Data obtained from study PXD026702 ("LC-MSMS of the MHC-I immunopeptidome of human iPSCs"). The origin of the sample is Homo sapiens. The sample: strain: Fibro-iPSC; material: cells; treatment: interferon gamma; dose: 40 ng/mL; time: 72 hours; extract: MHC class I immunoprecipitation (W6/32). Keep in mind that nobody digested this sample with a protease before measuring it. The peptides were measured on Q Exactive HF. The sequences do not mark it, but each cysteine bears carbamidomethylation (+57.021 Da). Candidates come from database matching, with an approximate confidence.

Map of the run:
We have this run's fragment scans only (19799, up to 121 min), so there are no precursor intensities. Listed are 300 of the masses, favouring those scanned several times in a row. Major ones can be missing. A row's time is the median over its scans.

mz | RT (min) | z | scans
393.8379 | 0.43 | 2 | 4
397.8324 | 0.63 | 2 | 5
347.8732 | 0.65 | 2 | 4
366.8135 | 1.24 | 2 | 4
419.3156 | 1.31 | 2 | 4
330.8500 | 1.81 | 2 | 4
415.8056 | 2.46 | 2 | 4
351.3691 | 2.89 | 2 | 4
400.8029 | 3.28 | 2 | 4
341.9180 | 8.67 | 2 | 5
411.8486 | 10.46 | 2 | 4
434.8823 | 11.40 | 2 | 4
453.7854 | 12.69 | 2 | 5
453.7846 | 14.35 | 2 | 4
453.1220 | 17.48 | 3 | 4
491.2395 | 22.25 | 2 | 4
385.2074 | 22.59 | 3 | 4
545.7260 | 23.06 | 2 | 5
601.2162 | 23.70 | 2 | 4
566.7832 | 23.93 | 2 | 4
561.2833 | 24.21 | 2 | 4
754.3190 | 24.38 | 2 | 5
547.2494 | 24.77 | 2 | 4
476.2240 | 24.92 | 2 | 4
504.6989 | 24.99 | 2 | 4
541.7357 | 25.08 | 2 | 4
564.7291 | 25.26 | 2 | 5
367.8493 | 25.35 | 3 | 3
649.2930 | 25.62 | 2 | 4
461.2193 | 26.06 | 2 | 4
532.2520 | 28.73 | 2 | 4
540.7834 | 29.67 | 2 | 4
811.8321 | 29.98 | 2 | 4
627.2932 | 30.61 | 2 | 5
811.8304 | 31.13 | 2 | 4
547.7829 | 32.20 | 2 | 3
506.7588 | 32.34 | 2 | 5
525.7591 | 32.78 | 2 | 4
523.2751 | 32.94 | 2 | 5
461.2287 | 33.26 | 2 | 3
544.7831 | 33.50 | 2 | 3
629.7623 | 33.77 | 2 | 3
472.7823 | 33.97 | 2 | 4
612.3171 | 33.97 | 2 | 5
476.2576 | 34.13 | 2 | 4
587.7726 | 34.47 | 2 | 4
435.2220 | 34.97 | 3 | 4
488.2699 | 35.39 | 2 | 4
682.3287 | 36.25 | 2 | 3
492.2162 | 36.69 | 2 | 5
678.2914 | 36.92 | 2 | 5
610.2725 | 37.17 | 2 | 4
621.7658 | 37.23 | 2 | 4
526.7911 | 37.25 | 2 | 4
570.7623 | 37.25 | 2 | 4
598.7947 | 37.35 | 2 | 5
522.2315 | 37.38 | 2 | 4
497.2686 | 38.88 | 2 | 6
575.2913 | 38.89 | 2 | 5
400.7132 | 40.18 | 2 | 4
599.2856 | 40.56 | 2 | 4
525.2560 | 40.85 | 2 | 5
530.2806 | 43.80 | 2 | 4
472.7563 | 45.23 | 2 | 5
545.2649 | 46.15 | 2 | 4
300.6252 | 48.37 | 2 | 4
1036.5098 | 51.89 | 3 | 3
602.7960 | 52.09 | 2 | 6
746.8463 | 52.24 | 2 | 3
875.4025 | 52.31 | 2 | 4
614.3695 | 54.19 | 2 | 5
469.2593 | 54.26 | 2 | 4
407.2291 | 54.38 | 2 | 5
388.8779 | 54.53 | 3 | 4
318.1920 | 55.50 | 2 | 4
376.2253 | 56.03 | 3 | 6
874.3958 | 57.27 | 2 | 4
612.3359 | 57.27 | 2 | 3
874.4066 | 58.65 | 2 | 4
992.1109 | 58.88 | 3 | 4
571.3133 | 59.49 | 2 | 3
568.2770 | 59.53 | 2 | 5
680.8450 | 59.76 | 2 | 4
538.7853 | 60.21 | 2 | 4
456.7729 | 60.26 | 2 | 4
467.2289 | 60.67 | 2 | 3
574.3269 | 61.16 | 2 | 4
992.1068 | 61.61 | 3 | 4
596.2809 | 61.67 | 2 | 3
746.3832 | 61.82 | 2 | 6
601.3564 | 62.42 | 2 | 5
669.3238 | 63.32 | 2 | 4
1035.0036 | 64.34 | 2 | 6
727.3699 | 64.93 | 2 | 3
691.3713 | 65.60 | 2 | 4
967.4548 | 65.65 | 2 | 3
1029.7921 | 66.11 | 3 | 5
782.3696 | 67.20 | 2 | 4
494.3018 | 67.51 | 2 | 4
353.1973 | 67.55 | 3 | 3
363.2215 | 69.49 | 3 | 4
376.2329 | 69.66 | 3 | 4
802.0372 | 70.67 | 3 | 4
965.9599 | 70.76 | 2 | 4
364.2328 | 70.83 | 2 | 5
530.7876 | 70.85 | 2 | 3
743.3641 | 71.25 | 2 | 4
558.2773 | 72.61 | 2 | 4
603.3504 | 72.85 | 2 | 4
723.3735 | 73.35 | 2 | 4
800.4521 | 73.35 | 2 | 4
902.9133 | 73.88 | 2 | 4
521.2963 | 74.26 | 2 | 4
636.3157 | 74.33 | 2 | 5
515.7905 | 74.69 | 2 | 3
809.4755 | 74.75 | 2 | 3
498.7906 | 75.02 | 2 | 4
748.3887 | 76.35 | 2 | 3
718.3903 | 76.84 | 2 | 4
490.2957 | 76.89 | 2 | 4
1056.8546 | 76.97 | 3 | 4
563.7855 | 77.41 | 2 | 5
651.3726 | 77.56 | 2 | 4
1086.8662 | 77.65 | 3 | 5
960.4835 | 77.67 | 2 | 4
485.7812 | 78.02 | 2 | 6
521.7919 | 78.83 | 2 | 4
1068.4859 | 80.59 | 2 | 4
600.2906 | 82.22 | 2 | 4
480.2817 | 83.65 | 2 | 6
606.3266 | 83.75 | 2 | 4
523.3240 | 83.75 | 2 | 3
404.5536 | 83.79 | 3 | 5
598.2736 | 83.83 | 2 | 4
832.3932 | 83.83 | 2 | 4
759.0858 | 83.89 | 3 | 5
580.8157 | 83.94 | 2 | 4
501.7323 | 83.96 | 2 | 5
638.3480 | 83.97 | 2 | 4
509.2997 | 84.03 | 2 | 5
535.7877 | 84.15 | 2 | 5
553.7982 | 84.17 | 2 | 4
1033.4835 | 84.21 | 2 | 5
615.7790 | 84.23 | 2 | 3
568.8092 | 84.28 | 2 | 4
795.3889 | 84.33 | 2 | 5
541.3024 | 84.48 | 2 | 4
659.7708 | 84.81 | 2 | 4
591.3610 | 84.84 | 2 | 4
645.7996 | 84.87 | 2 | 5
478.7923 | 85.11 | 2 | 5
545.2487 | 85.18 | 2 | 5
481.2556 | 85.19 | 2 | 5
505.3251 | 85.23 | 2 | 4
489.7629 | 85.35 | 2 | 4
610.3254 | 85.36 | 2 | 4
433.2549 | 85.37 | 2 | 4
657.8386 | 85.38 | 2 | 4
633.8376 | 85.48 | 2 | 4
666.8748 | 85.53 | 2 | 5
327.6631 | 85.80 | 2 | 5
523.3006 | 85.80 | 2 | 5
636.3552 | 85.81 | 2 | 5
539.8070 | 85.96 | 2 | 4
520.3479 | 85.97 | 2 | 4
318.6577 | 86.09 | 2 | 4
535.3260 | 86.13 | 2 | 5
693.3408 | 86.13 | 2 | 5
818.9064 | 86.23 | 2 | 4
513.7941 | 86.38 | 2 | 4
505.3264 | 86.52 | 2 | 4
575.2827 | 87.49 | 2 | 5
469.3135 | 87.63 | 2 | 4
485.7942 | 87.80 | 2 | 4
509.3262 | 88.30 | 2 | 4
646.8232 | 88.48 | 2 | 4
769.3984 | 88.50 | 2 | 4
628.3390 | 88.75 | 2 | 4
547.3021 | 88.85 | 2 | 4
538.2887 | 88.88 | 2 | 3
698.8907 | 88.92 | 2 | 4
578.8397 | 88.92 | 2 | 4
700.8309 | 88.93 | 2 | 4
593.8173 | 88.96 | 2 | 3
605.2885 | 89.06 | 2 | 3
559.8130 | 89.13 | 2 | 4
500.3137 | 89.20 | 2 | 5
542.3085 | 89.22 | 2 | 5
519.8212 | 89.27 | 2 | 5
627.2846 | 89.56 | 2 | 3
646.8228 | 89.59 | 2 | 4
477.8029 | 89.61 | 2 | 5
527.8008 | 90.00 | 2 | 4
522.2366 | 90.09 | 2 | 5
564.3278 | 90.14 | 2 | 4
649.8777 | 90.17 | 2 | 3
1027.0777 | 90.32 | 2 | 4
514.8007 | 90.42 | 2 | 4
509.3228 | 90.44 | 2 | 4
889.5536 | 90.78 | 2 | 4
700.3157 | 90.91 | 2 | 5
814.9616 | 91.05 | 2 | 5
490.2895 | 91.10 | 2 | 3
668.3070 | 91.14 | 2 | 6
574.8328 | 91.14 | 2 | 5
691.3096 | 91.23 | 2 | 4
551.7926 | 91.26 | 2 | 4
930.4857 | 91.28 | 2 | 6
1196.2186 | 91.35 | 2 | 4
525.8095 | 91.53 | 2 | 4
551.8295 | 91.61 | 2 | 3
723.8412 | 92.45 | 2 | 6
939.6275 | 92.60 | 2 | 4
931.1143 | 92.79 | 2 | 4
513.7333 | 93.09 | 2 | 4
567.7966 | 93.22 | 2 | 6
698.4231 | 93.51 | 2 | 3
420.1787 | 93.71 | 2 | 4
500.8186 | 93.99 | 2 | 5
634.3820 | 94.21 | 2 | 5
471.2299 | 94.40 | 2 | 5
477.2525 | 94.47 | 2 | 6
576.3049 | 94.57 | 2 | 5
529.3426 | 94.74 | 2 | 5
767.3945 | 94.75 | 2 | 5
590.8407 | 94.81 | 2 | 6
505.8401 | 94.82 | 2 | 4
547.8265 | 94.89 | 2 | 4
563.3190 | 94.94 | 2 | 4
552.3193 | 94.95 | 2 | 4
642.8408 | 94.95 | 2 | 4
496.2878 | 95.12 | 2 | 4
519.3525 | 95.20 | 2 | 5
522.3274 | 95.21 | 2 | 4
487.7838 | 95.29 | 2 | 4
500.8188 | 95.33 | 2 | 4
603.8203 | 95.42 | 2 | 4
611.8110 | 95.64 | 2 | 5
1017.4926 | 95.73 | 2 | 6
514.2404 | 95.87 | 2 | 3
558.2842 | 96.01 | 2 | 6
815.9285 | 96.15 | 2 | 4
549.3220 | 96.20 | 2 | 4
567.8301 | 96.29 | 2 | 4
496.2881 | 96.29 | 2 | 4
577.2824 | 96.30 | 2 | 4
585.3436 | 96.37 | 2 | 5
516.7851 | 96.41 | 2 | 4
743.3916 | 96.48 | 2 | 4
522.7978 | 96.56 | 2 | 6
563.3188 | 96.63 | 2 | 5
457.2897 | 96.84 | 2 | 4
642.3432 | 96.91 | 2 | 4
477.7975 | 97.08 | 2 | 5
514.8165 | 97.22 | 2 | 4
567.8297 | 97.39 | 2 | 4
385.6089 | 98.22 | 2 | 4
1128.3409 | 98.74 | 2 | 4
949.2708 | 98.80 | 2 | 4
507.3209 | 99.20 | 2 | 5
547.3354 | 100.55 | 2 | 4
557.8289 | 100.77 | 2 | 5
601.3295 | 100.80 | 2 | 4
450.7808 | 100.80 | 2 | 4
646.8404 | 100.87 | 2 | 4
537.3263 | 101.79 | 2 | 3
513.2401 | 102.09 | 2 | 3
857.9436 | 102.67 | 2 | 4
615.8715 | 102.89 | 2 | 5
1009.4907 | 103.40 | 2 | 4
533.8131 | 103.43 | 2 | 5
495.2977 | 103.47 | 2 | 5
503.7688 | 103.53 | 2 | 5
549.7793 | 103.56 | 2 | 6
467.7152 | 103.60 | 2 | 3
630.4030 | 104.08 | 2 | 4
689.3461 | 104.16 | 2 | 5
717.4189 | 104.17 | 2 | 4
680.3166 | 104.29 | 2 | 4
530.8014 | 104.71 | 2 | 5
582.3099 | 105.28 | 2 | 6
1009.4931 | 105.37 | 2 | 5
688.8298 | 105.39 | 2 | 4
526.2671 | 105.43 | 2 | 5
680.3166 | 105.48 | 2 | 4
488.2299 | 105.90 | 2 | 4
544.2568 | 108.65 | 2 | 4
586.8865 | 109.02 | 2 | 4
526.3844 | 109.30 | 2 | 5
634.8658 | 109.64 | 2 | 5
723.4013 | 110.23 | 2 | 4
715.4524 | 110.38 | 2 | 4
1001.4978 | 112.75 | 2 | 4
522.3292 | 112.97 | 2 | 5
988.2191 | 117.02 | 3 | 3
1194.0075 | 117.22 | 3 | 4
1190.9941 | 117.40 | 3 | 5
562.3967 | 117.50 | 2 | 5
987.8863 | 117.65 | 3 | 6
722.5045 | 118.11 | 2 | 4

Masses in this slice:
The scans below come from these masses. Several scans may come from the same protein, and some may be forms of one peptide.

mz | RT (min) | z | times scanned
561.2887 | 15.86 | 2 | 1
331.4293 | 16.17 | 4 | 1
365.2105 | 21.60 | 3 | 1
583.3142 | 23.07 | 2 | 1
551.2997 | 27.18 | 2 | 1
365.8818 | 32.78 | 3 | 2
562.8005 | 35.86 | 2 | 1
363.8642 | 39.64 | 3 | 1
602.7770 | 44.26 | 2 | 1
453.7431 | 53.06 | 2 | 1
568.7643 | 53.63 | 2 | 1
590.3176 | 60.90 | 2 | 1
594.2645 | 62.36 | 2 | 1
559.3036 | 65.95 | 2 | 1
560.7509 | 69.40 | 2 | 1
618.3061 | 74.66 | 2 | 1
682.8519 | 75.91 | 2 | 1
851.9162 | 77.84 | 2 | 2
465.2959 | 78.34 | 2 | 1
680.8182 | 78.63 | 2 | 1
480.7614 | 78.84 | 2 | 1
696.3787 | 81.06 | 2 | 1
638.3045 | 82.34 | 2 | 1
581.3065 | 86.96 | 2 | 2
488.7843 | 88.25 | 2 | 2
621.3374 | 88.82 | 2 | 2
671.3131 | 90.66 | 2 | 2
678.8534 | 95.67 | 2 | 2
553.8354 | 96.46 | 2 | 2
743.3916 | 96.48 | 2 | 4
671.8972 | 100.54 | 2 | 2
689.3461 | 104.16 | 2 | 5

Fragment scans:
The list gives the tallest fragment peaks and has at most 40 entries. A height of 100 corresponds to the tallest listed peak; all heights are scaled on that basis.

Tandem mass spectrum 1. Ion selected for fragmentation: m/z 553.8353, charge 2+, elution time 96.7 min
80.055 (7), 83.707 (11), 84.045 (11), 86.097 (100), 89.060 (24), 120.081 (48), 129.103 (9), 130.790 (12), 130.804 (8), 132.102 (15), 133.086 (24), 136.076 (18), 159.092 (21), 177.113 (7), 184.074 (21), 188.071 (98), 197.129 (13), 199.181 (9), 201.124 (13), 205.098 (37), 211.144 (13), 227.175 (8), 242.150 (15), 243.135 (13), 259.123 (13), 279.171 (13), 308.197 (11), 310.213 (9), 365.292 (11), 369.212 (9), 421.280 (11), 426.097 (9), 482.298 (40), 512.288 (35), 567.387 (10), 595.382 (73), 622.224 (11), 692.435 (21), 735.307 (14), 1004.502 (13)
Peaks accounted for:
y1 +W	205.098
y4 +PPL	512.288
b2 +LP	211.144
b3 +V	310.213
b5 +TA	482.298
b6 +L	595.382
b7 +P	692.435
a6	567.387
int(PV)	197.129
int(VT)	201.124
int(LPP)	308.197
int(PVTA)	369.212
int(LPPL)	421.280
imm. L/I	86.097
imm. W	159.092
Top hit: LPVTALPPLW
How sure: very strong

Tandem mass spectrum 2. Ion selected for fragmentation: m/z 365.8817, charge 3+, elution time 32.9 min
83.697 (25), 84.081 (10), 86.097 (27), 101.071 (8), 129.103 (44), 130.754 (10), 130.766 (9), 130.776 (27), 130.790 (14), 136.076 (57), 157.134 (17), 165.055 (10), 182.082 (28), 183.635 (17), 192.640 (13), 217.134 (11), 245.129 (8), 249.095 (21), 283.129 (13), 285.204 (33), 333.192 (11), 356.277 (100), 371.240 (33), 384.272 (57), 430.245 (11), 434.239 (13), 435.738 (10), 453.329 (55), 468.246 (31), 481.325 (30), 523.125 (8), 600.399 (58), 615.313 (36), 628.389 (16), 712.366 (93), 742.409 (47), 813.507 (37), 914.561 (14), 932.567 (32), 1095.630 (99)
Peaks accounted for:
y1 +Y	182.082
y2 +T	283.129
y4 +GK	468.246
y5 +F	615.313
y6 +P	712.366
b2 +RK	285.204
b3 +V	384.272
b3^2	192.640
b4 +P	481.325
b5 +F	628.389
b7 +GK	813.507
b8 +T	914.561
b3-H2O^2	183.635
a3	356.277
a4	453.329
a5	600.399
parent	1095.630
int(PF-CO)	217.134
int(PF)	245.129
int(FGK)	333.192
int(PFGK)	430.245
int(FGKT)	434.239
imm. K-NH3	84.081
imm. Y	136.076
Top hit: RKVPFGKTY
How sure: very strong

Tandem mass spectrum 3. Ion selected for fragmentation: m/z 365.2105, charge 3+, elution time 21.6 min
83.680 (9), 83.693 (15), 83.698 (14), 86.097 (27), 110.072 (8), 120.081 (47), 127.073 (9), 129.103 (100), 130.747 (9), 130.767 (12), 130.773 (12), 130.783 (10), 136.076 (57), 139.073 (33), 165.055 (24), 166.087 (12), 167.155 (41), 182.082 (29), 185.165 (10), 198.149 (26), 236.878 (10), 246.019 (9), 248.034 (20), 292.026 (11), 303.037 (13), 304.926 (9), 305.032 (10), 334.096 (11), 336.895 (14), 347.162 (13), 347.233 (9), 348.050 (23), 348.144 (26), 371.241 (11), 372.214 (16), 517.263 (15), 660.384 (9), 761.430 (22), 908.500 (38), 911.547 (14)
Peaks accounted for:
y1 +F	166.087
y5	660.384
y6 +T	761.430
y7 +F	908.500
y6-H2O^2	372.214
imm. H	110.072
imm. F	120.081
Top hit: GKFTKTHKF
How sure: very strong

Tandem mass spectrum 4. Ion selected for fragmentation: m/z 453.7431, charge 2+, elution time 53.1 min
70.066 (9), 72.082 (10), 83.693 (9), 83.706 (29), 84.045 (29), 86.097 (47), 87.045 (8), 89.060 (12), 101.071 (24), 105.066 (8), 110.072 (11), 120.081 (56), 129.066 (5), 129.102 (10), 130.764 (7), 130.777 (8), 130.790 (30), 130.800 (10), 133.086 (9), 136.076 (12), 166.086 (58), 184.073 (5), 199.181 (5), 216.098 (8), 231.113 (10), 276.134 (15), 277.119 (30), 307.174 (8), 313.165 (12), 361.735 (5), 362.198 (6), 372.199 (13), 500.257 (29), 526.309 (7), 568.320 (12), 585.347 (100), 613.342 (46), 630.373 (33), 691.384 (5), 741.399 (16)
Peaks accounted for:
y1 +F	166.086
y6	691.384
b2 +SQ	216.098
b3 +R	372.199
b5 +AG	500.257
b6 +L	613.342
b6^2	307.174
b7 +Q	741.399
y2-H2O	276.134
y2-NH3	277.119
b7-H2O^2	362.198
a6	585.347
int(AG)	129.066
imm. Q-NH3	84.045
imm. L/I	86.097
imm. Q	101.071
imm. F	120.081
Top hit: SQRAGLQF
How sure: strong

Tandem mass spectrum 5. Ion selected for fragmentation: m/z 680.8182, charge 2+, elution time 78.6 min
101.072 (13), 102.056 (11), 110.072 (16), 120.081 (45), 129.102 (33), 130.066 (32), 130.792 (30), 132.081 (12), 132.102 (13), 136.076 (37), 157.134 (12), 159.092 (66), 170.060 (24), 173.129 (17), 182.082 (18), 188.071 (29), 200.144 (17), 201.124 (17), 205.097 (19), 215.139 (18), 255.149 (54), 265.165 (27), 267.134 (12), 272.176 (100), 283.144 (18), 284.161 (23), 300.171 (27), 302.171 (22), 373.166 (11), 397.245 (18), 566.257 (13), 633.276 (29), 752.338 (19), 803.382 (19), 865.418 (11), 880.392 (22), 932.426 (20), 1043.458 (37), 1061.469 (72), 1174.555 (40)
Peaks accounted for:
y1 +Y	182.082
y4 +HWQ	633.276
y6 +GI	803.382
y7 +E	932.426
y8 +E	1061.469
y9 +L	1174.555
b2 +WL	300.171
b7	865.418
y8-H2O	1043.458
a2	272.176
imm. Q	101.072
imm. E	102.056
imm. H	110.072
imm. Y	136.076
imm. W	159.092
Top hit: WLEEGIHWQY
How sure: very strong

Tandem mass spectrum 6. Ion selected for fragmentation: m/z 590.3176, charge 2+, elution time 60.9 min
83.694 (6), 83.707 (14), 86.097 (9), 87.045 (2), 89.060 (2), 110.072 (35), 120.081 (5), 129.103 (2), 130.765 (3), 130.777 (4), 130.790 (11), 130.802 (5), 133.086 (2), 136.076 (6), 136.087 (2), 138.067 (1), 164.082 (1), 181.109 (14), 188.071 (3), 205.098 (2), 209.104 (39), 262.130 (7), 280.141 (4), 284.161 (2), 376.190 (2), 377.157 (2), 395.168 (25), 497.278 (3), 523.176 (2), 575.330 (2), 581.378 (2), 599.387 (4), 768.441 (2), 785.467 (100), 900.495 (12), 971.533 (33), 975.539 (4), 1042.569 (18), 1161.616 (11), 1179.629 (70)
Peaks accounted for:
y1 +W	205.098
y4 +ITR	575.330
y6 +PI	785.467
y7 +D	900.495
y8 +A	971.533
y9 +A	1042.569
b2 +HA	209.104
b3 +A	280.141
b4 +D	395.168
b9	975.539
y6-NH3	768.441
b3-H2O	262.130
b4-H2O	377.157
a2	181.109
parent	1179.629
int(PIITR)	581.378
imm. L/I	86.097
imm. H	110.072
Top hit: HAADPIITRW
How sure: very strong

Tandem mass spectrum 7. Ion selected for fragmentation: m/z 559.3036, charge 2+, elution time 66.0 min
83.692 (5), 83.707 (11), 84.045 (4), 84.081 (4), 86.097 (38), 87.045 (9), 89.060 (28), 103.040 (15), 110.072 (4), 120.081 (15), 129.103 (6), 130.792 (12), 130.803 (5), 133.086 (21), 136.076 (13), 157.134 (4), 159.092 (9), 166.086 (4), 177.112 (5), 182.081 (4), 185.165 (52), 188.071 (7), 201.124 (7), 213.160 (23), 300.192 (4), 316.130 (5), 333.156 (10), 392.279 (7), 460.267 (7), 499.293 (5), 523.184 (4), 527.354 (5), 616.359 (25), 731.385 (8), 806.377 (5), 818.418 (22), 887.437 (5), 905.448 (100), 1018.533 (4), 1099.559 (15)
Peaks accounted for:
y3 +WRV	460.267
y5 +GV	616.359
y6 +D	731.385
y7 +S	818.418
y8 +S	905.448
y9 +L	1018.533
b2 +VL	213.160
b3 +S	300.192
y8-H2O	887.437
a2	185.165
int(LS)	201.124
imm. L/I	86.097
imm. W	159.092
Top hit: VLSSDGVWRV
How sure: very strong

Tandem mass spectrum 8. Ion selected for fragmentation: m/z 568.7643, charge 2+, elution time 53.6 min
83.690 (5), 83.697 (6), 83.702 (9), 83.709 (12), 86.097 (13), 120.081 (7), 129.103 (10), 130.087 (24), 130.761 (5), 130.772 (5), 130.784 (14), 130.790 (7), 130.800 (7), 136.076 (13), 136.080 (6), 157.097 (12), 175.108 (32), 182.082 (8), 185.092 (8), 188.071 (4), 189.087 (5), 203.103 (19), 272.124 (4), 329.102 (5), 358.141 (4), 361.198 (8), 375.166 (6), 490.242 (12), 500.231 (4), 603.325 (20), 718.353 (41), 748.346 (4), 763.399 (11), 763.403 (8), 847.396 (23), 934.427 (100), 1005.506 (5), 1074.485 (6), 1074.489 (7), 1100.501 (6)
Peaks accounted for:
y2 +RW	361.198
y3 +E	490.242
y4 +I	603.325
y5 +D	718.353
y6 +E	847.396
y7 +S	934.427
b2 +TT	203.103
b2-H2O	185.092
b3-H2O	272.124
a2	175.108
int(TS)	189.087
imm. L/I	86.097
Top hit: TTSEDIERW
How sure: very strong

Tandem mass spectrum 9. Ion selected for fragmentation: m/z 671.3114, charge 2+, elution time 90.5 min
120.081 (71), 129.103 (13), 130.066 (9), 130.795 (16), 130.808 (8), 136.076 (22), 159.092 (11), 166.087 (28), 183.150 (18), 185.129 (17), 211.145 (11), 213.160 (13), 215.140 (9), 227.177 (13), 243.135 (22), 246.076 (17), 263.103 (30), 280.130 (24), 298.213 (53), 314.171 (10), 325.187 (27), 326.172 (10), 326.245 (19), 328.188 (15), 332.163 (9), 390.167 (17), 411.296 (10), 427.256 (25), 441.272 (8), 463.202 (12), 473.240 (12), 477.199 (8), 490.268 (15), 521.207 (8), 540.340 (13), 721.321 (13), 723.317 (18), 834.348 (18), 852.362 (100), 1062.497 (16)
Peaks accounted for:
y1 +F	166.087
y2 +N	280.130
y4 +PL	490.268
b4	463.202
b6 +PY	723.317
b7 +E	852.362
b9 +PL	1062.497
y2-NH3	263.103
y4-NH3	473.240
b7-H2O	834.348
int(PL-CO)	183.150
int(PL)	211.145
int(PLN)	325.187
int(PFS)	332.163
int(PYE)	390.167
int(SPYE)	477.199
int(PFSPYE)	721.321
imm. F	120.081
imm. Y	136.076
Top hit: MPFSPYEPLNF
How sure: very strong

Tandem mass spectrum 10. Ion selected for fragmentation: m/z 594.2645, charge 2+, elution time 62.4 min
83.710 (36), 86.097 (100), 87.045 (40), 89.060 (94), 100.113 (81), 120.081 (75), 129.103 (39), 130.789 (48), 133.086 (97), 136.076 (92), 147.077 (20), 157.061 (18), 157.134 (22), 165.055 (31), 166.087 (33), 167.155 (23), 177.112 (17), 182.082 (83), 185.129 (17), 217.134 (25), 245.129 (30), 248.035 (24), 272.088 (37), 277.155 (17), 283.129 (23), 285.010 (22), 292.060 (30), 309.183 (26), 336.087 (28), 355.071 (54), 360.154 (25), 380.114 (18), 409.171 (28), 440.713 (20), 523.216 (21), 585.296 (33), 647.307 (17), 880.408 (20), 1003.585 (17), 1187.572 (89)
Peaks accounted for:
y1 +Y	182.082
y2 +T	283.129
b6	647.307
y4-H2O	409.171
y5-H2O	523.216
y8-H2O	880.408
b2-H2O	157.061
b3-H2O	272.088
a2	147.077
int(DPF)	360.154
imm. L/I	86.097
imm. F	120.081
imm. Y	136.076
Top hit: SSDPFLNSGTY
How sure: strong

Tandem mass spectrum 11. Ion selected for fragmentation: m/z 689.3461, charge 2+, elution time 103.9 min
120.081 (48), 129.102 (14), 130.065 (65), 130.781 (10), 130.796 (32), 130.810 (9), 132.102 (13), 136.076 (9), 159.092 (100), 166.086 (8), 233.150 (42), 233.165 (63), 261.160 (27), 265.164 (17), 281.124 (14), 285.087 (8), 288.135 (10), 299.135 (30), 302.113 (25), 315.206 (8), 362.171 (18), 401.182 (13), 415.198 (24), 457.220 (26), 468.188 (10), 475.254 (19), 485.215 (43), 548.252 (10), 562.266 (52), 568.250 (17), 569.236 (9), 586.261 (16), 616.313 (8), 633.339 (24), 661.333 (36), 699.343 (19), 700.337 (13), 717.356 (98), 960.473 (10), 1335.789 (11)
Peaks accounted for:
y1 +L	132.102
y2 +T	233.150
y6	717.356
b2 +FL	261.160
b4 +WD	562.266
b5 +V	661.333
y6-H2O	699.343
y6-NH3	700.337
a2	233.165
a5	633.339
int(PSN-H2O)	281.124
int(WT)	288.135
int(PSN)	299.135
int(WD)	302.113
int(WDV)	401.182
int(LWD)	415.198
int(PSNW)	485.215
int(PSNWT)	586.261
imm. F	120.081
imm. W	159.092
Top hit: FLWDVPSNWTL
How sure: very strong

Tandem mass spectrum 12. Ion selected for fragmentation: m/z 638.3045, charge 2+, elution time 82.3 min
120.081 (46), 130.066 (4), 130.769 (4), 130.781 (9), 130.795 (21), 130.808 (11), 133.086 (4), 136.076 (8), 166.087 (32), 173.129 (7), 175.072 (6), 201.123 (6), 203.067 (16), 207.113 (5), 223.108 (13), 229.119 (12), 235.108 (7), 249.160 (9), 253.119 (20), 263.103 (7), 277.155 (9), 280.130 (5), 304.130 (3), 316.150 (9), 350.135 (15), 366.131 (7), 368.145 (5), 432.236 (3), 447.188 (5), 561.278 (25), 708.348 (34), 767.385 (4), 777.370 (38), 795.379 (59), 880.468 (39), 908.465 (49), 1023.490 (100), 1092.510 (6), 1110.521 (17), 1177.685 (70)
Peaks accounted for:
y1 +F	166.087
y2 +S	253.119
y3 +D	368.145
b3 +RQF	432.236
b4 +E	561.278
b5 +F	708.348
b6 +S	795.379
b7 +I	908.465
b8 +D	1023.490
b9 +S	1110.521
y2-H2O	235.108
y3-H2O	350.135
b6-H2O	777.370
b9-H2O	1092.510
a6	767.385
a7	880.468
int(SI-CO)	173.129
int(DS-CO)	175.072
int(SI)	201.123
int(DS)	203.067
int(ID)	229.119
int(SID)	316.150
imm. F	120.081
Top hit: RQFEFSIDSF
How sure: very strong

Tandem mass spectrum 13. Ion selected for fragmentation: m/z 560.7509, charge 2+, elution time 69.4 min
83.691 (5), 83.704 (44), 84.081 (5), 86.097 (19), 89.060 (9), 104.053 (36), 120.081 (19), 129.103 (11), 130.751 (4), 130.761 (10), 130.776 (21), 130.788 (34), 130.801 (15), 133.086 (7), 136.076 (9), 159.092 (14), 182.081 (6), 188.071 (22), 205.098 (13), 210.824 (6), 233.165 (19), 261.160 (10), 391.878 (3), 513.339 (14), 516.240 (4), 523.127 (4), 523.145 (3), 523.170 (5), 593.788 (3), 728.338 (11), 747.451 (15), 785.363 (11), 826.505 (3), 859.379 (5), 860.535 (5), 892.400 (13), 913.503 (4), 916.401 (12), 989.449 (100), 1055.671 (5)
Peaks accounted for:
y1 +W	205.098
y7	892.400
y8 +P	989.449
b4	516.240
b7 +LDD	859.379
b8 +G	916.401
int(PMRLDD)	728.338
imm. L/I	86.097
imm. M	104.053
imm. W	159.092
Top hit: MPMRLDDGW
How sure: very strong

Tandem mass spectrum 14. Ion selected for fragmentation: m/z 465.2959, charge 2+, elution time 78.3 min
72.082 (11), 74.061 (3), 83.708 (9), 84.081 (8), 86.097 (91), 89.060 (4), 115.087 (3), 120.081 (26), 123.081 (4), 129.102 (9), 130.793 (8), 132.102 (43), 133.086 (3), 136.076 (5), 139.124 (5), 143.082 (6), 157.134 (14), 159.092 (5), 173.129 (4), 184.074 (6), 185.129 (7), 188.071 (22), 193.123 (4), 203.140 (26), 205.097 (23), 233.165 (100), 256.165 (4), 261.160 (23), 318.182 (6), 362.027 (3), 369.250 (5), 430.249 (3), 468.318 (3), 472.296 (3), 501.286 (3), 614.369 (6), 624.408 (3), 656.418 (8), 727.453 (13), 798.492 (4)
Peaks accounted for:
y1 +L	132.102
y2 +A	203.140
b4	472.296
b6 +LA	656.418
b7 +A	727.453
b8 +A	798.492
y2-H2O	185.129
y3-H2O	256.165
int(LLAA)	369.250
imm. V	72.082
imm. K-NH3	84.081
imm. L/I	86.097
Top hit: MKVLLAAAL
How sure: very strong

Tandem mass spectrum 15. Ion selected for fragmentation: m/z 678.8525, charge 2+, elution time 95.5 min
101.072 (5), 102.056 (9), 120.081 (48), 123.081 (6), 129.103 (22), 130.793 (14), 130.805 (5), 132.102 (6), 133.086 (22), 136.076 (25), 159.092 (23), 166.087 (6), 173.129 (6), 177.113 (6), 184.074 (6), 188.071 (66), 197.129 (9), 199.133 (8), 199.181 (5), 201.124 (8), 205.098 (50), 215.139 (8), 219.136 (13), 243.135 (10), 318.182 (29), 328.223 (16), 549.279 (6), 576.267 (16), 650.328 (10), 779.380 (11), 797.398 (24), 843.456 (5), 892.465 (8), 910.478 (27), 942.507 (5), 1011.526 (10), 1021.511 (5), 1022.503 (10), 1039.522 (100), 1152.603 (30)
Peaks accounted for:
y1 +W	205.098
y2 +L	318.182
b5	549.279
b6 +T	650.328
b7 +F	797.398
b8 +L	910.478
b9 +E	1039.522
b10 +L	1152.603
b7-H2O	779.380
b8-H2O	892.465
b9-H2O	1021.511
b9-NH3	1022.503
a9	1011.526
int(LE-CO)	215.139
int(LE)	243.135
imm. E	102.056
imm. F	120.081
imm. W	159.092
Top hit: SPLHNTFLELW
How sure: very strong

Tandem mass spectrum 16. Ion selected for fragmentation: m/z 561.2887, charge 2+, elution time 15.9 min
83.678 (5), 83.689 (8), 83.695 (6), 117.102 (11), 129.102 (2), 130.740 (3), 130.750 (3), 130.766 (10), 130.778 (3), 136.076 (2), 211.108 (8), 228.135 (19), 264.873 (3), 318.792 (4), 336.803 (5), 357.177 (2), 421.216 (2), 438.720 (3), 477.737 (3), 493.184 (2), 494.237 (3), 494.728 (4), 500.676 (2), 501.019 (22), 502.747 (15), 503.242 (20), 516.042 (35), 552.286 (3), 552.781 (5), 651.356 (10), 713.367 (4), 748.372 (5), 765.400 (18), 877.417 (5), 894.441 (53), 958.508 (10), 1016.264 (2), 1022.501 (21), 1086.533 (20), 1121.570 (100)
Peaks accounted for:
y5	651.356
y6 +N	765.400
y7 +E	894.441
y8 +Q	1022.501
b2 +VQ	228.135
b3 +E	357.177
y6-NH3	748.372
y7-NH3	877.417
y7-H2O^2	438.720
y8-H2O^2	502.747
y8-NH3^2	503.242
b2-NH3	211.108
parent-H2O^2	552.286
parent-NH3^2	552.781
parent	1121.570
imm. Y	136.076
Top hit: VQENGQRKY
How sure: very strong

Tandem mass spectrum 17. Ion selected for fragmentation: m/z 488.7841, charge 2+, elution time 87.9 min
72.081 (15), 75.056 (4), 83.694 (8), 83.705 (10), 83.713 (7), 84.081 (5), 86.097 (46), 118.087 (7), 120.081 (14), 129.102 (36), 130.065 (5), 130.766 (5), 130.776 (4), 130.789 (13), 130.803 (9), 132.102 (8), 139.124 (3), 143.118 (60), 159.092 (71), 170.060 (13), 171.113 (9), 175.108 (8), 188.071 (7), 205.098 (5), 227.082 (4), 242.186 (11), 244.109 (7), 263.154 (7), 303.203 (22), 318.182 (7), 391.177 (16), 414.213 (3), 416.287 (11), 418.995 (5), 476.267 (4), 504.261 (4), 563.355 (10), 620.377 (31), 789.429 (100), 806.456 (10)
Peaks accounted for:
y1 +V	118.087
y2 +G	175.108
y3 +K	303.203
y4 +I	416.287
y5 +F	563.355
y6 +G	620.377
y7 +W	806.456
b2 +GI	171.113
b4 +WG	414.213
y7-NH3	789.429
a2	143.118
int(GF)	205.098
int(IK)	242.186
int(WG)	244.109
int(GFI)	318.182
int(WGF)	391.177
int(IWGF)	504.261
imm. V	72.081
imm. K-NH3	84.081
imm. L/I	86.097
imm. F	120.081
imm. W	159.092
Top hit: GIWGFIKGV
How sure: very strong

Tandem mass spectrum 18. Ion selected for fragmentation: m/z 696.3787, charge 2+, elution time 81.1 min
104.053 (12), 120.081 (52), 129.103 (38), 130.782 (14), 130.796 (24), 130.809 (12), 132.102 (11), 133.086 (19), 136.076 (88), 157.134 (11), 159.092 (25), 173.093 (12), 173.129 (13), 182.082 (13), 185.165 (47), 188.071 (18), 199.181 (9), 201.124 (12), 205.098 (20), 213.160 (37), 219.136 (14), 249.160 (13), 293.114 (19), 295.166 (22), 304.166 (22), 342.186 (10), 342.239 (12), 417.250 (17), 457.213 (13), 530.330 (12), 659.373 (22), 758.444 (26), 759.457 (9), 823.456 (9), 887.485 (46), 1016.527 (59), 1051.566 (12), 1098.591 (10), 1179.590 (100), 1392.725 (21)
Peaks accounted for:
y1 +L	132.102
y4 +ELR	530.330
y5 +E	659.373
y6 +V	758.444
y7 +E	887.485
y8 +E	1016.527
y9 +Y	1179.590
b2 +VL	213.160
a2	185.165
int(YE)	293.114
imm. Y	136.076
Top hit: VLYEEVEELRL
How sure: strong

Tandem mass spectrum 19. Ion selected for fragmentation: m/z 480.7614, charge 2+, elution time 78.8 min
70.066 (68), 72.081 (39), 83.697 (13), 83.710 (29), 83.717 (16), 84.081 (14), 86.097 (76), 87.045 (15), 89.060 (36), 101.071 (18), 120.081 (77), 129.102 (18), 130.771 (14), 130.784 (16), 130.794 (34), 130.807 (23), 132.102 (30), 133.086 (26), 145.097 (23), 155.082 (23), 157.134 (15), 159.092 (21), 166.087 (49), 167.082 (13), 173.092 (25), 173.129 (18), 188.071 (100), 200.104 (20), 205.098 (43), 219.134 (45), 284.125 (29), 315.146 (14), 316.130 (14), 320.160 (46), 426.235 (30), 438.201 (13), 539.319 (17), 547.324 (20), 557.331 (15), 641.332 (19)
Peaks accounted for:
y1 +W	205.098
b2 +TA	173.092
b6	557.331
y2-H2O	315.146
y2-NH3	316.130
b2-H2O	155.082
b5-H2O	426.235
b6-H2O	539.319
a2	145.097
imm. L/I	86.097
imm. Q	101.071
imm. W	159.092
Top hit: TALSAIAQW
How sure: strong

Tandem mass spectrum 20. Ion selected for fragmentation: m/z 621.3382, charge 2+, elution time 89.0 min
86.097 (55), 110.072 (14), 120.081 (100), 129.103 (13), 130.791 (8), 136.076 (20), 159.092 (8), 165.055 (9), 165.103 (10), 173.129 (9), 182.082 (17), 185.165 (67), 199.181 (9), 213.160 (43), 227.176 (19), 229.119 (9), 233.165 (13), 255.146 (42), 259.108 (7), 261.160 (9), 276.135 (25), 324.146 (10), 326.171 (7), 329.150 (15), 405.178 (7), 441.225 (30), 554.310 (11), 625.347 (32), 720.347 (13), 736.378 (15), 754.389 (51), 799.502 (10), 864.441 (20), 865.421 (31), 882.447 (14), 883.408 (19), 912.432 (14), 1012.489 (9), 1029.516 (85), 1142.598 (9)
Peaks accounted for:
y2 +HV	255.146
y3 +W	441.225
y4 +L	554.310
y5 +A	625.347
y6 +E	754.389
y7 +Q	882.447
y8 +F	1029.516
y9 +L	1142.598
b2 +VL	213.160
y6-H2O	736.378
y7-H2O	864.441
y7-NH3	865.421
y8-NH3	1012.489
a2	185.165
int(LF-CO)	233.165
int(LF)	261.160
int(FQ)	276.135
int(WH)	324.146
int(FQE)	405.178
imm. L/I	86.097
imm. H	110.072
imm. F	120.081
imm. W	159.092
Top hit: VLFQEALWHV
How sure: very strong

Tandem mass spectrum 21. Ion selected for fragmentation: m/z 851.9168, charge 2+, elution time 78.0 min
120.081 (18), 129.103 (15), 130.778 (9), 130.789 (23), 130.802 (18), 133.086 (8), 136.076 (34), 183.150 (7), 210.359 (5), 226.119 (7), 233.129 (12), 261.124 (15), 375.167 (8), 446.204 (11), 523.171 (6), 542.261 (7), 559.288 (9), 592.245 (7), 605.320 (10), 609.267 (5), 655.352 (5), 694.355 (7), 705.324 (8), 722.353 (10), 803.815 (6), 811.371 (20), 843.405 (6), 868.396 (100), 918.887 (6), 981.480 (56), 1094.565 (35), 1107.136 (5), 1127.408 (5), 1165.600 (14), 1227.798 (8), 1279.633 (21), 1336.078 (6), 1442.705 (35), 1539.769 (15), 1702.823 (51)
Peaks accounted for:
y6	811.371
y7 +G	868.396
y8 +I	981.480
y9 +L	1094.565
y10 +A	1165.600
y11 +N	1279.633
y12 +Y	1442.705
y13 +P	1539.769
b2 +YP	261.124
b5 +YNA	609.267
b6 +L	722.353
b5-NH3	592.245
b6-NH3	705.324
a2	233.129
a6	694.355
parent-NH3^2	843.405
parent	1702.823
int(PYN)	375.167
int(PYNA)	446.204
int(PYNAL)	559.288
imm. F	120.081
imm. Y	136.076
Top hit: YPYNALIGPNRDYF
How sure: very strong

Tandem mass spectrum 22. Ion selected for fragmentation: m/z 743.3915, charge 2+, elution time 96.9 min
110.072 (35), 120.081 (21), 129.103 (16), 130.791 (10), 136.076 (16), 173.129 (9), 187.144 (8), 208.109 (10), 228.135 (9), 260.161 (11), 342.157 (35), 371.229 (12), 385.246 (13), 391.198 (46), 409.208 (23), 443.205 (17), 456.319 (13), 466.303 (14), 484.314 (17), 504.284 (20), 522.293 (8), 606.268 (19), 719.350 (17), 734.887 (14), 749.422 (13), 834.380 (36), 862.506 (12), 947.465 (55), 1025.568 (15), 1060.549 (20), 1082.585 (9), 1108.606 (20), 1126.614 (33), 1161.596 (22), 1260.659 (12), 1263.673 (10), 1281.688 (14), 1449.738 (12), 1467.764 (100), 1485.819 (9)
Peaks accounted for:
y2 +HW	342.157
y3 +T	443.205
y4 +Y	606.268
y5 +I	719.350
y6 +D	834.380
y7 +L	947.465
y8 +L	1060.549
y9 +T	1161.596
y10 +V	1260.659
b11	1281.688
b2-H2O	208.109
b4-NH3	409.208
b5-NH3	522.293
b7-H2O	749.422
b8-H2O	862.506
b9-H2O	1025.568
b10-H2O	1126.614
b11-H2O	1263.673
imm. H	110.072
imm. Y	136.076
Top hit: QPVTLLDIYTHW
How sure: very strong

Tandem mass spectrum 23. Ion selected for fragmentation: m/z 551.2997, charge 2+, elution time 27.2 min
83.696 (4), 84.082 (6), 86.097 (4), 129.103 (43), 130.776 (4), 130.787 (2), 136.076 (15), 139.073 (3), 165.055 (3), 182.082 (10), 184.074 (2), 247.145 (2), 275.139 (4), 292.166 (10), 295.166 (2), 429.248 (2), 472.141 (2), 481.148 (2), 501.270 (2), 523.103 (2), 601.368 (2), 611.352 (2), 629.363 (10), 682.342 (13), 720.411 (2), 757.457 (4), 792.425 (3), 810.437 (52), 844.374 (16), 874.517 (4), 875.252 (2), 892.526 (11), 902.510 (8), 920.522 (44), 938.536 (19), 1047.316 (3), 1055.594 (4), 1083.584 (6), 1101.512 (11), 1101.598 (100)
Peaks accounted for:
y1 +Y	182.082
y2 +L	295.166
y6	682.342
y7 +K	810.437
y8 +K	938.536
b2 +YK	292.166
b6	720.411
b8 +SL	920.522
y7-H2O	792.425
b2-NH3	275.139
b8-H2O	902.510
a8	892.526
parent	1101.598
int(KGKD)	429.248
imm. K-NH3	84.082
imm. L/I	86.097
imm. Y	136.076
Top hit: YKKGKDSLY
How sure: very strong

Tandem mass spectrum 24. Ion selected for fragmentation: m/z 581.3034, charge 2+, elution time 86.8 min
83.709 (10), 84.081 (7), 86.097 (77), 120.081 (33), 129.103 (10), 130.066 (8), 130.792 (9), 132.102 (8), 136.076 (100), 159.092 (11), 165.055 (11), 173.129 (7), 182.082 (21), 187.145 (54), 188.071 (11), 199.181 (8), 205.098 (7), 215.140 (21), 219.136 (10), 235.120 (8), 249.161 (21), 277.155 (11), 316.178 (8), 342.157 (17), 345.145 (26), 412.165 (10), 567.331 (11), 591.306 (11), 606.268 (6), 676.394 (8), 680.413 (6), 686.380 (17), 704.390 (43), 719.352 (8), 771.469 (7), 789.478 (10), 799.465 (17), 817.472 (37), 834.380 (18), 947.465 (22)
Against scan 22, this peptide measures about 324.18 Da lighter. The peaks in common include scan 22's y2, y4, y5, y6 and y7.
Peaks accounted for:
y1 +W	205.098
y2 +H	342.157
y4 +YT	606.268
y5 +I	719.352
y6 +D	834.380
y7 +L	947.465
b2 +TL	215.140
a2	187.145
int(IY-CO)	249.161
int(IY)	277.155
imm. L/I	86.097
imm. Y	136.076
imm. W	159.092
Top hit: TLLDIYTHW
How sure: very strong

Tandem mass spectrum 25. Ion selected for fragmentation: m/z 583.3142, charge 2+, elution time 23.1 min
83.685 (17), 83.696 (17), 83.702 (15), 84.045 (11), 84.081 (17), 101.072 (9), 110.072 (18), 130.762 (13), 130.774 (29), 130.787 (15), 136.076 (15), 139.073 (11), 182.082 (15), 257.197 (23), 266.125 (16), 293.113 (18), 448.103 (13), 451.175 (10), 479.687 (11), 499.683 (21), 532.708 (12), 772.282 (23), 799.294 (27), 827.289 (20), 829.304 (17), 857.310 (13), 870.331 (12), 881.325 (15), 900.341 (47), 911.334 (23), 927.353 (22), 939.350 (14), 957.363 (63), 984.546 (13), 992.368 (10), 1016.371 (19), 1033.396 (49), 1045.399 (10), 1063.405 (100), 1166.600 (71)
Peaks accounted for:
y1 +Y	182.082
b2 +KK	257.197
b8	984.546
y2-H2O	293.113
imm. E-H2O	84.045
imm. K-NH3	84.081
imm. Q	101.072
imm. Y	136.076
Top hit: KKLQQTQEY
How sure: strong

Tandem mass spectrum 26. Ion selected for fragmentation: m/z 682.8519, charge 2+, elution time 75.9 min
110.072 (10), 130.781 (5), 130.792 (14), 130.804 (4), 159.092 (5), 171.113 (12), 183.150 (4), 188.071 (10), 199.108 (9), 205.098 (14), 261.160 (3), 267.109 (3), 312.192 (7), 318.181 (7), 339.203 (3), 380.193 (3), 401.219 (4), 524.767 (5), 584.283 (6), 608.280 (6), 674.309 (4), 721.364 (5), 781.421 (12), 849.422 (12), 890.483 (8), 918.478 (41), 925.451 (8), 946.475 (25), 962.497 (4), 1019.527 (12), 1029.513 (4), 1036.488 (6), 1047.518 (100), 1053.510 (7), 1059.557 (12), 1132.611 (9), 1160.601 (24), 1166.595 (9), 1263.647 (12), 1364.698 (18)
Peaks accounted for:
y1 +W	205.098
y2 +L	318.181
y4 +HE	584.283
y7 +NNL	925.451
y8 +Q	1053.510
y9 +L	1166.595
y10 +P	1263.647
b2 +TP	199.108
b3 +L	312.192
b7	781.421
b8 +H	918.478
b9 +E	1047.518
b10 +L	1160.601
y8-NH3	1036.488
b9-H2O	1029.513
a2	171.113
a8	890.483
a9	1019.527
a10	1132.611
parent	1364.698
int(HE)	267.109
int(PLQ)	339.203
int(LHE)	380.193
imm. H	110.072
imm. W	159.092
Top hit: TPLQNNLHELW
How sure: very strong

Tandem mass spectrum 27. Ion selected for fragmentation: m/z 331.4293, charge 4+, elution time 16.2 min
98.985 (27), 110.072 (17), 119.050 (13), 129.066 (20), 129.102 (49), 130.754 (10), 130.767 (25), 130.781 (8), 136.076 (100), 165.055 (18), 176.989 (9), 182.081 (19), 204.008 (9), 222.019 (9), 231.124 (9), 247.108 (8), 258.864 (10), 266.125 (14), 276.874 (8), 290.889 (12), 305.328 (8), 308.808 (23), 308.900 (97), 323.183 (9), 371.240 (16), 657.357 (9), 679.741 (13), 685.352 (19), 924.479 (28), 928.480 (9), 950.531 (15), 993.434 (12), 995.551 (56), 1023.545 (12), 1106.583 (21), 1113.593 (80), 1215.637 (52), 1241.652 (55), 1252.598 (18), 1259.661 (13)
Peaks accounted for:
y1 +Y	182.081
b3 +GKH	323.183
b6 +QPH	685.352
b9-H2O	995.551
a6	657.357
imm. H	110.072
imm. Y	136.076
Top hit: GKHQPHKVTQY
How sure: strong

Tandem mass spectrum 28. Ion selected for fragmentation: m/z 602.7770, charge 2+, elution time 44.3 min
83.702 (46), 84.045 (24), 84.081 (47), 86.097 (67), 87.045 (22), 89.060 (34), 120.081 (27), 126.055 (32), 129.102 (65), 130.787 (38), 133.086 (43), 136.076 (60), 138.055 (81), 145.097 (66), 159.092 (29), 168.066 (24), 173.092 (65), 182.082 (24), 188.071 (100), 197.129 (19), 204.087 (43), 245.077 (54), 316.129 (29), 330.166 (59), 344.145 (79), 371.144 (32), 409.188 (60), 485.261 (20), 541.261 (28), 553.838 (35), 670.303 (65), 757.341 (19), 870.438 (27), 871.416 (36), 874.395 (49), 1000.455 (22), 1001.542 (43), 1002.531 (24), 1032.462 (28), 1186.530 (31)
Peaks accounted for:
y7	874.395
y9 +AS	1032.462
b2 +TA	173.092
b9	871.416
b10 +E	1000.455
y2-H2O	316.129
a2	145.097
imm. E-H2O	84.045
imm. K-NH3	84.081
imm. W	159.092
Top hit: TAASPKDAEEW
How sure: strong

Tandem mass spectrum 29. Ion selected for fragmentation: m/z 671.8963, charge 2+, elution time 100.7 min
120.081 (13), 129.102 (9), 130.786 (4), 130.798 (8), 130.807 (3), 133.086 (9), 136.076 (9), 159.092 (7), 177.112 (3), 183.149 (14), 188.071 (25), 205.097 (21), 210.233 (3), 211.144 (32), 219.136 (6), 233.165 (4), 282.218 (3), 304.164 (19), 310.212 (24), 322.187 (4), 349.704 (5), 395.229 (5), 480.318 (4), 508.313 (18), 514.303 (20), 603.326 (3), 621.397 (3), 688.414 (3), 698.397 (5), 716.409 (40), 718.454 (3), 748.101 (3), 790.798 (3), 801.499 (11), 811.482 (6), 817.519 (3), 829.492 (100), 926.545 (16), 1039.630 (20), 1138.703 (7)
Peaks accounted for:
y1 +W	205.097
y2 +V	304.164
y4 +PL	514.303
b3 +HAL	322.187
b6 +PPS	603.326
b7 +L	716.409
b8 +I	829.492
b9 +P	926.545
b10 +L	1039.630
b11 +V	1138.703
b7-H2O	698.397
b7-H2O^2	349.704
b8-H2O	811.482
a7	688.414
a8	801.499
int(LP-CO)	183.149
int(LP)	211.144
int(PLV)	310.212
int(LPPS)	395.229
int(PPSLI)	508.313
int(PSLIPL)	621.397
imm. W	159.092
Top hit: HALPPSLIPLVW
How sure: very strong

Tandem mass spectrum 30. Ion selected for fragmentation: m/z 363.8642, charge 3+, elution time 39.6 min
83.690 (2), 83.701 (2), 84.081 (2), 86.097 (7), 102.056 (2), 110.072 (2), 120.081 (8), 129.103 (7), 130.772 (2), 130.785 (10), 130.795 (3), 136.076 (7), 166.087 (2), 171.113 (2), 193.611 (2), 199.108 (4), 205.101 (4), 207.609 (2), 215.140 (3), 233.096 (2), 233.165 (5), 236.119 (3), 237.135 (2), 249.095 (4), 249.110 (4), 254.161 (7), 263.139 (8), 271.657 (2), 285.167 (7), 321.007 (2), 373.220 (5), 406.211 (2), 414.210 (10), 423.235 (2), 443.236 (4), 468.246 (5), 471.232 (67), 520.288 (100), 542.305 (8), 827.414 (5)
Peaks accounted for:
y1 +F	166.087
y3 +RT	423.235
y4 +P	520.288
b2 +RQ	285.167
b3 +E	414.210
b3^2	207.609
b4 +G	471.232
b4^2	236.119
y3-NH3	406.211
a4	443.236
int(PR)	254.161
imm. E	102.056
imm. F	120.081
Top hit: RQEGVPRTF
How sure: very strong

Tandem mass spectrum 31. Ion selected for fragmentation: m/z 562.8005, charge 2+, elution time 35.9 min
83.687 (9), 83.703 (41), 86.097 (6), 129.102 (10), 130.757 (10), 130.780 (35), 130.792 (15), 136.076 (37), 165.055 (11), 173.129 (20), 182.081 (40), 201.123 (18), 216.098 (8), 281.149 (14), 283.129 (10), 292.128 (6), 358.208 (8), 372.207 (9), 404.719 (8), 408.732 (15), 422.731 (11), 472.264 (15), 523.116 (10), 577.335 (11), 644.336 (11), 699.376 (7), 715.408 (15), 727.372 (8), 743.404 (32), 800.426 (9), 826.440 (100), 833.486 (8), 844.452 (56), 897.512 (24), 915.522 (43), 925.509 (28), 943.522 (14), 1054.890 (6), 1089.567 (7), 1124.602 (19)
Peaks accounted for:
y1 +Y	182.081
y2 +V	281.149
b5	644.336
b6 +V	743.404
b6^2	372.207
b7 +T	844.452
b7^2	422.731
b8 +V	943.522
b8^2	472.264
b7-H2O	826.440
b8-H2O	925.509
a6	715.408
a8	915.522
parent	1124.602
int(TV-CO)	173.129
int(TV)	201.123
imm. Y	136.076
Top hit: RKEETVTVY
How sure: strong

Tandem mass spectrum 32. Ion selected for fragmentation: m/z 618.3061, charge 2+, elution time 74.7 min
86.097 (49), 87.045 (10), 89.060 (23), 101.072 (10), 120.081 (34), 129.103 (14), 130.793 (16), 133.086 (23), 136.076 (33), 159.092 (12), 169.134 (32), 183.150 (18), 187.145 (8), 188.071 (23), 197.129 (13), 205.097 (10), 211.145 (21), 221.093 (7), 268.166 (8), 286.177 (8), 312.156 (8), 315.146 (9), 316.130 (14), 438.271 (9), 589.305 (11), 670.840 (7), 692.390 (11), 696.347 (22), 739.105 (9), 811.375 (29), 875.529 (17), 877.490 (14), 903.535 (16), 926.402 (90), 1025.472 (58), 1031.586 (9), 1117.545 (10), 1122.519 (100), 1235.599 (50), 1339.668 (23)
Peaks accounted for:
y1 +W	205.097
y5	696.347
y6 +D	811.375
y7 +D	926.402
y8 +V	1025.472
y9 +P	1122.519
b2 +LP	211.145
a2	183.150
int(PV-CO)	169.134
int(PV)	197.129
int(PVD)	312.156
imm. L/I	86.097
imm. F	120.081
imm. W	159.092
Top hit: LPVDDTSFRW
How sure: very strong

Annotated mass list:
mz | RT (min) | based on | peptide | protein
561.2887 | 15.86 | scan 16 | VQENGQRKY | RBM47 (or a close relative)
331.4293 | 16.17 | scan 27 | GKHQPHKVTQY | RPL36A (or a close relative)
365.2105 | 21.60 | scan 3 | GKFTKTHKF | NIP7
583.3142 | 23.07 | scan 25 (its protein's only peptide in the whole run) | KKLQQTQEY | STAT5A (or a close relative) (rests on one peptide)
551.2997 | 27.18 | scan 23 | YKKGKDSLY | RPL36A (or a close relative)
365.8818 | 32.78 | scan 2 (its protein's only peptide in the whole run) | RKVPFGKTY | MTCH2 (rests on one peptide)
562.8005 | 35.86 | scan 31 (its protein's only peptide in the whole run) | RKEETVTVY | UCK2 (rests on one peptide)
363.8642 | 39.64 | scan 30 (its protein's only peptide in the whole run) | RQEGVPRTF | GTF2B (rests on one peptide)
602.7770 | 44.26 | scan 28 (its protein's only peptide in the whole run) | TAASPKDAEEW | SKAP2 (rests on one peptide)
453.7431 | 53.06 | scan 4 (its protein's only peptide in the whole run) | SQRAGLQF | H2AZ1 (or a close relative) (rests on one peptide)
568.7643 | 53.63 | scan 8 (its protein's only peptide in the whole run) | TTSEDIERW | TELO2 (rests on one peptide)
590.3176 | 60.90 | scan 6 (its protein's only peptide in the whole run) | HAADPIITRW | NUDT9 (rests on one peptide)
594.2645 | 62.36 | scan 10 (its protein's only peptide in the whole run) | SSDPFLNSGTY | YAP1 (rests on one peptide)
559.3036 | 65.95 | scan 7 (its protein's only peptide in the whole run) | VLSSDGVWRV | MSTO1 (rests on one peptide)
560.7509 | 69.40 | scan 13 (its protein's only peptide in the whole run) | MPMRLDDGW | CFAP20 (rests on one peptide)
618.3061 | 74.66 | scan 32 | LPVDDTSFRW | FASN
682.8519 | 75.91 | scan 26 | TPLQNNLHELW | SMARCA5 (or a close relative)
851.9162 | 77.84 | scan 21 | YPYNALIGPNRDYF | RBM47
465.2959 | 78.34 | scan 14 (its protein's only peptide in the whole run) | MKVLLAAAL | PPIB (rests on one peptide)
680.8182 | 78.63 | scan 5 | WLEEGIHWQY | PPP1R15B
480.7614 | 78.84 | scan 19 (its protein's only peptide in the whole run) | TALSAIAQW | ECI1 (rests on one peptide)
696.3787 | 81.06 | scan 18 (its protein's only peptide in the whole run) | VLYEEVEELRL | FREM2 (rests on one peptide)
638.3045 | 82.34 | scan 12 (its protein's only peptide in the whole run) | RQFEFSIDSF | TENT5B (rests on one peptide)
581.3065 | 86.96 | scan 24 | TLLDIYTHW | TCOF1
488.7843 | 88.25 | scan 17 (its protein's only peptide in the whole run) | GIWGFIKGV | PRRC1 (rests on one peptide)
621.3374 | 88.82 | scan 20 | VLFQEALWHV | FASN
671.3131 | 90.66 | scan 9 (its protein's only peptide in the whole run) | MPFSPYEPLNF | CLU (rests on one peptide)
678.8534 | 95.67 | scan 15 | SPLHNTFLELW | EP400
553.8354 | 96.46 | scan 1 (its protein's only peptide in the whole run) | LPVTALPPLW | ZWILCH (rests on one peptide)
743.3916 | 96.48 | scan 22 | QPVTLLDIYTHW | TCOF1
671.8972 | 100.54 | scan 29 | HALPPSLIPLVW | RNF213
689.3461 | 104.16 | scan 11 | FLWDVPSNWTL | FASN

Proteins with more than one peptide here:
- Scans 11, 20 and 32: 3 peptides of Fatty acid synthase (FASN, P49327). These scans cover residues 743-752, 1415-1424 and 1632-1642 of its 2511 residues.
- Scans 16 and 21: 2 peptides of RNA-binding protein 47 (RBM47, A0AV96). These scans cover residues 47-55 and 359-372 of its 593 residues. 1 of the peptides could also come from a close relative.
- Scans 22 and 24: 2 peptides of Treacle protein (TCOF1, Q13428). These scans cover residues 42-53 of its 1488 residues.
- Scans 23 and 27: 2 peptides of Large ribosomal subunit protein eL42 (RPL36A, P83881). These scans cover residues 16-34 of its 106 residues. Each could also come from a close relative.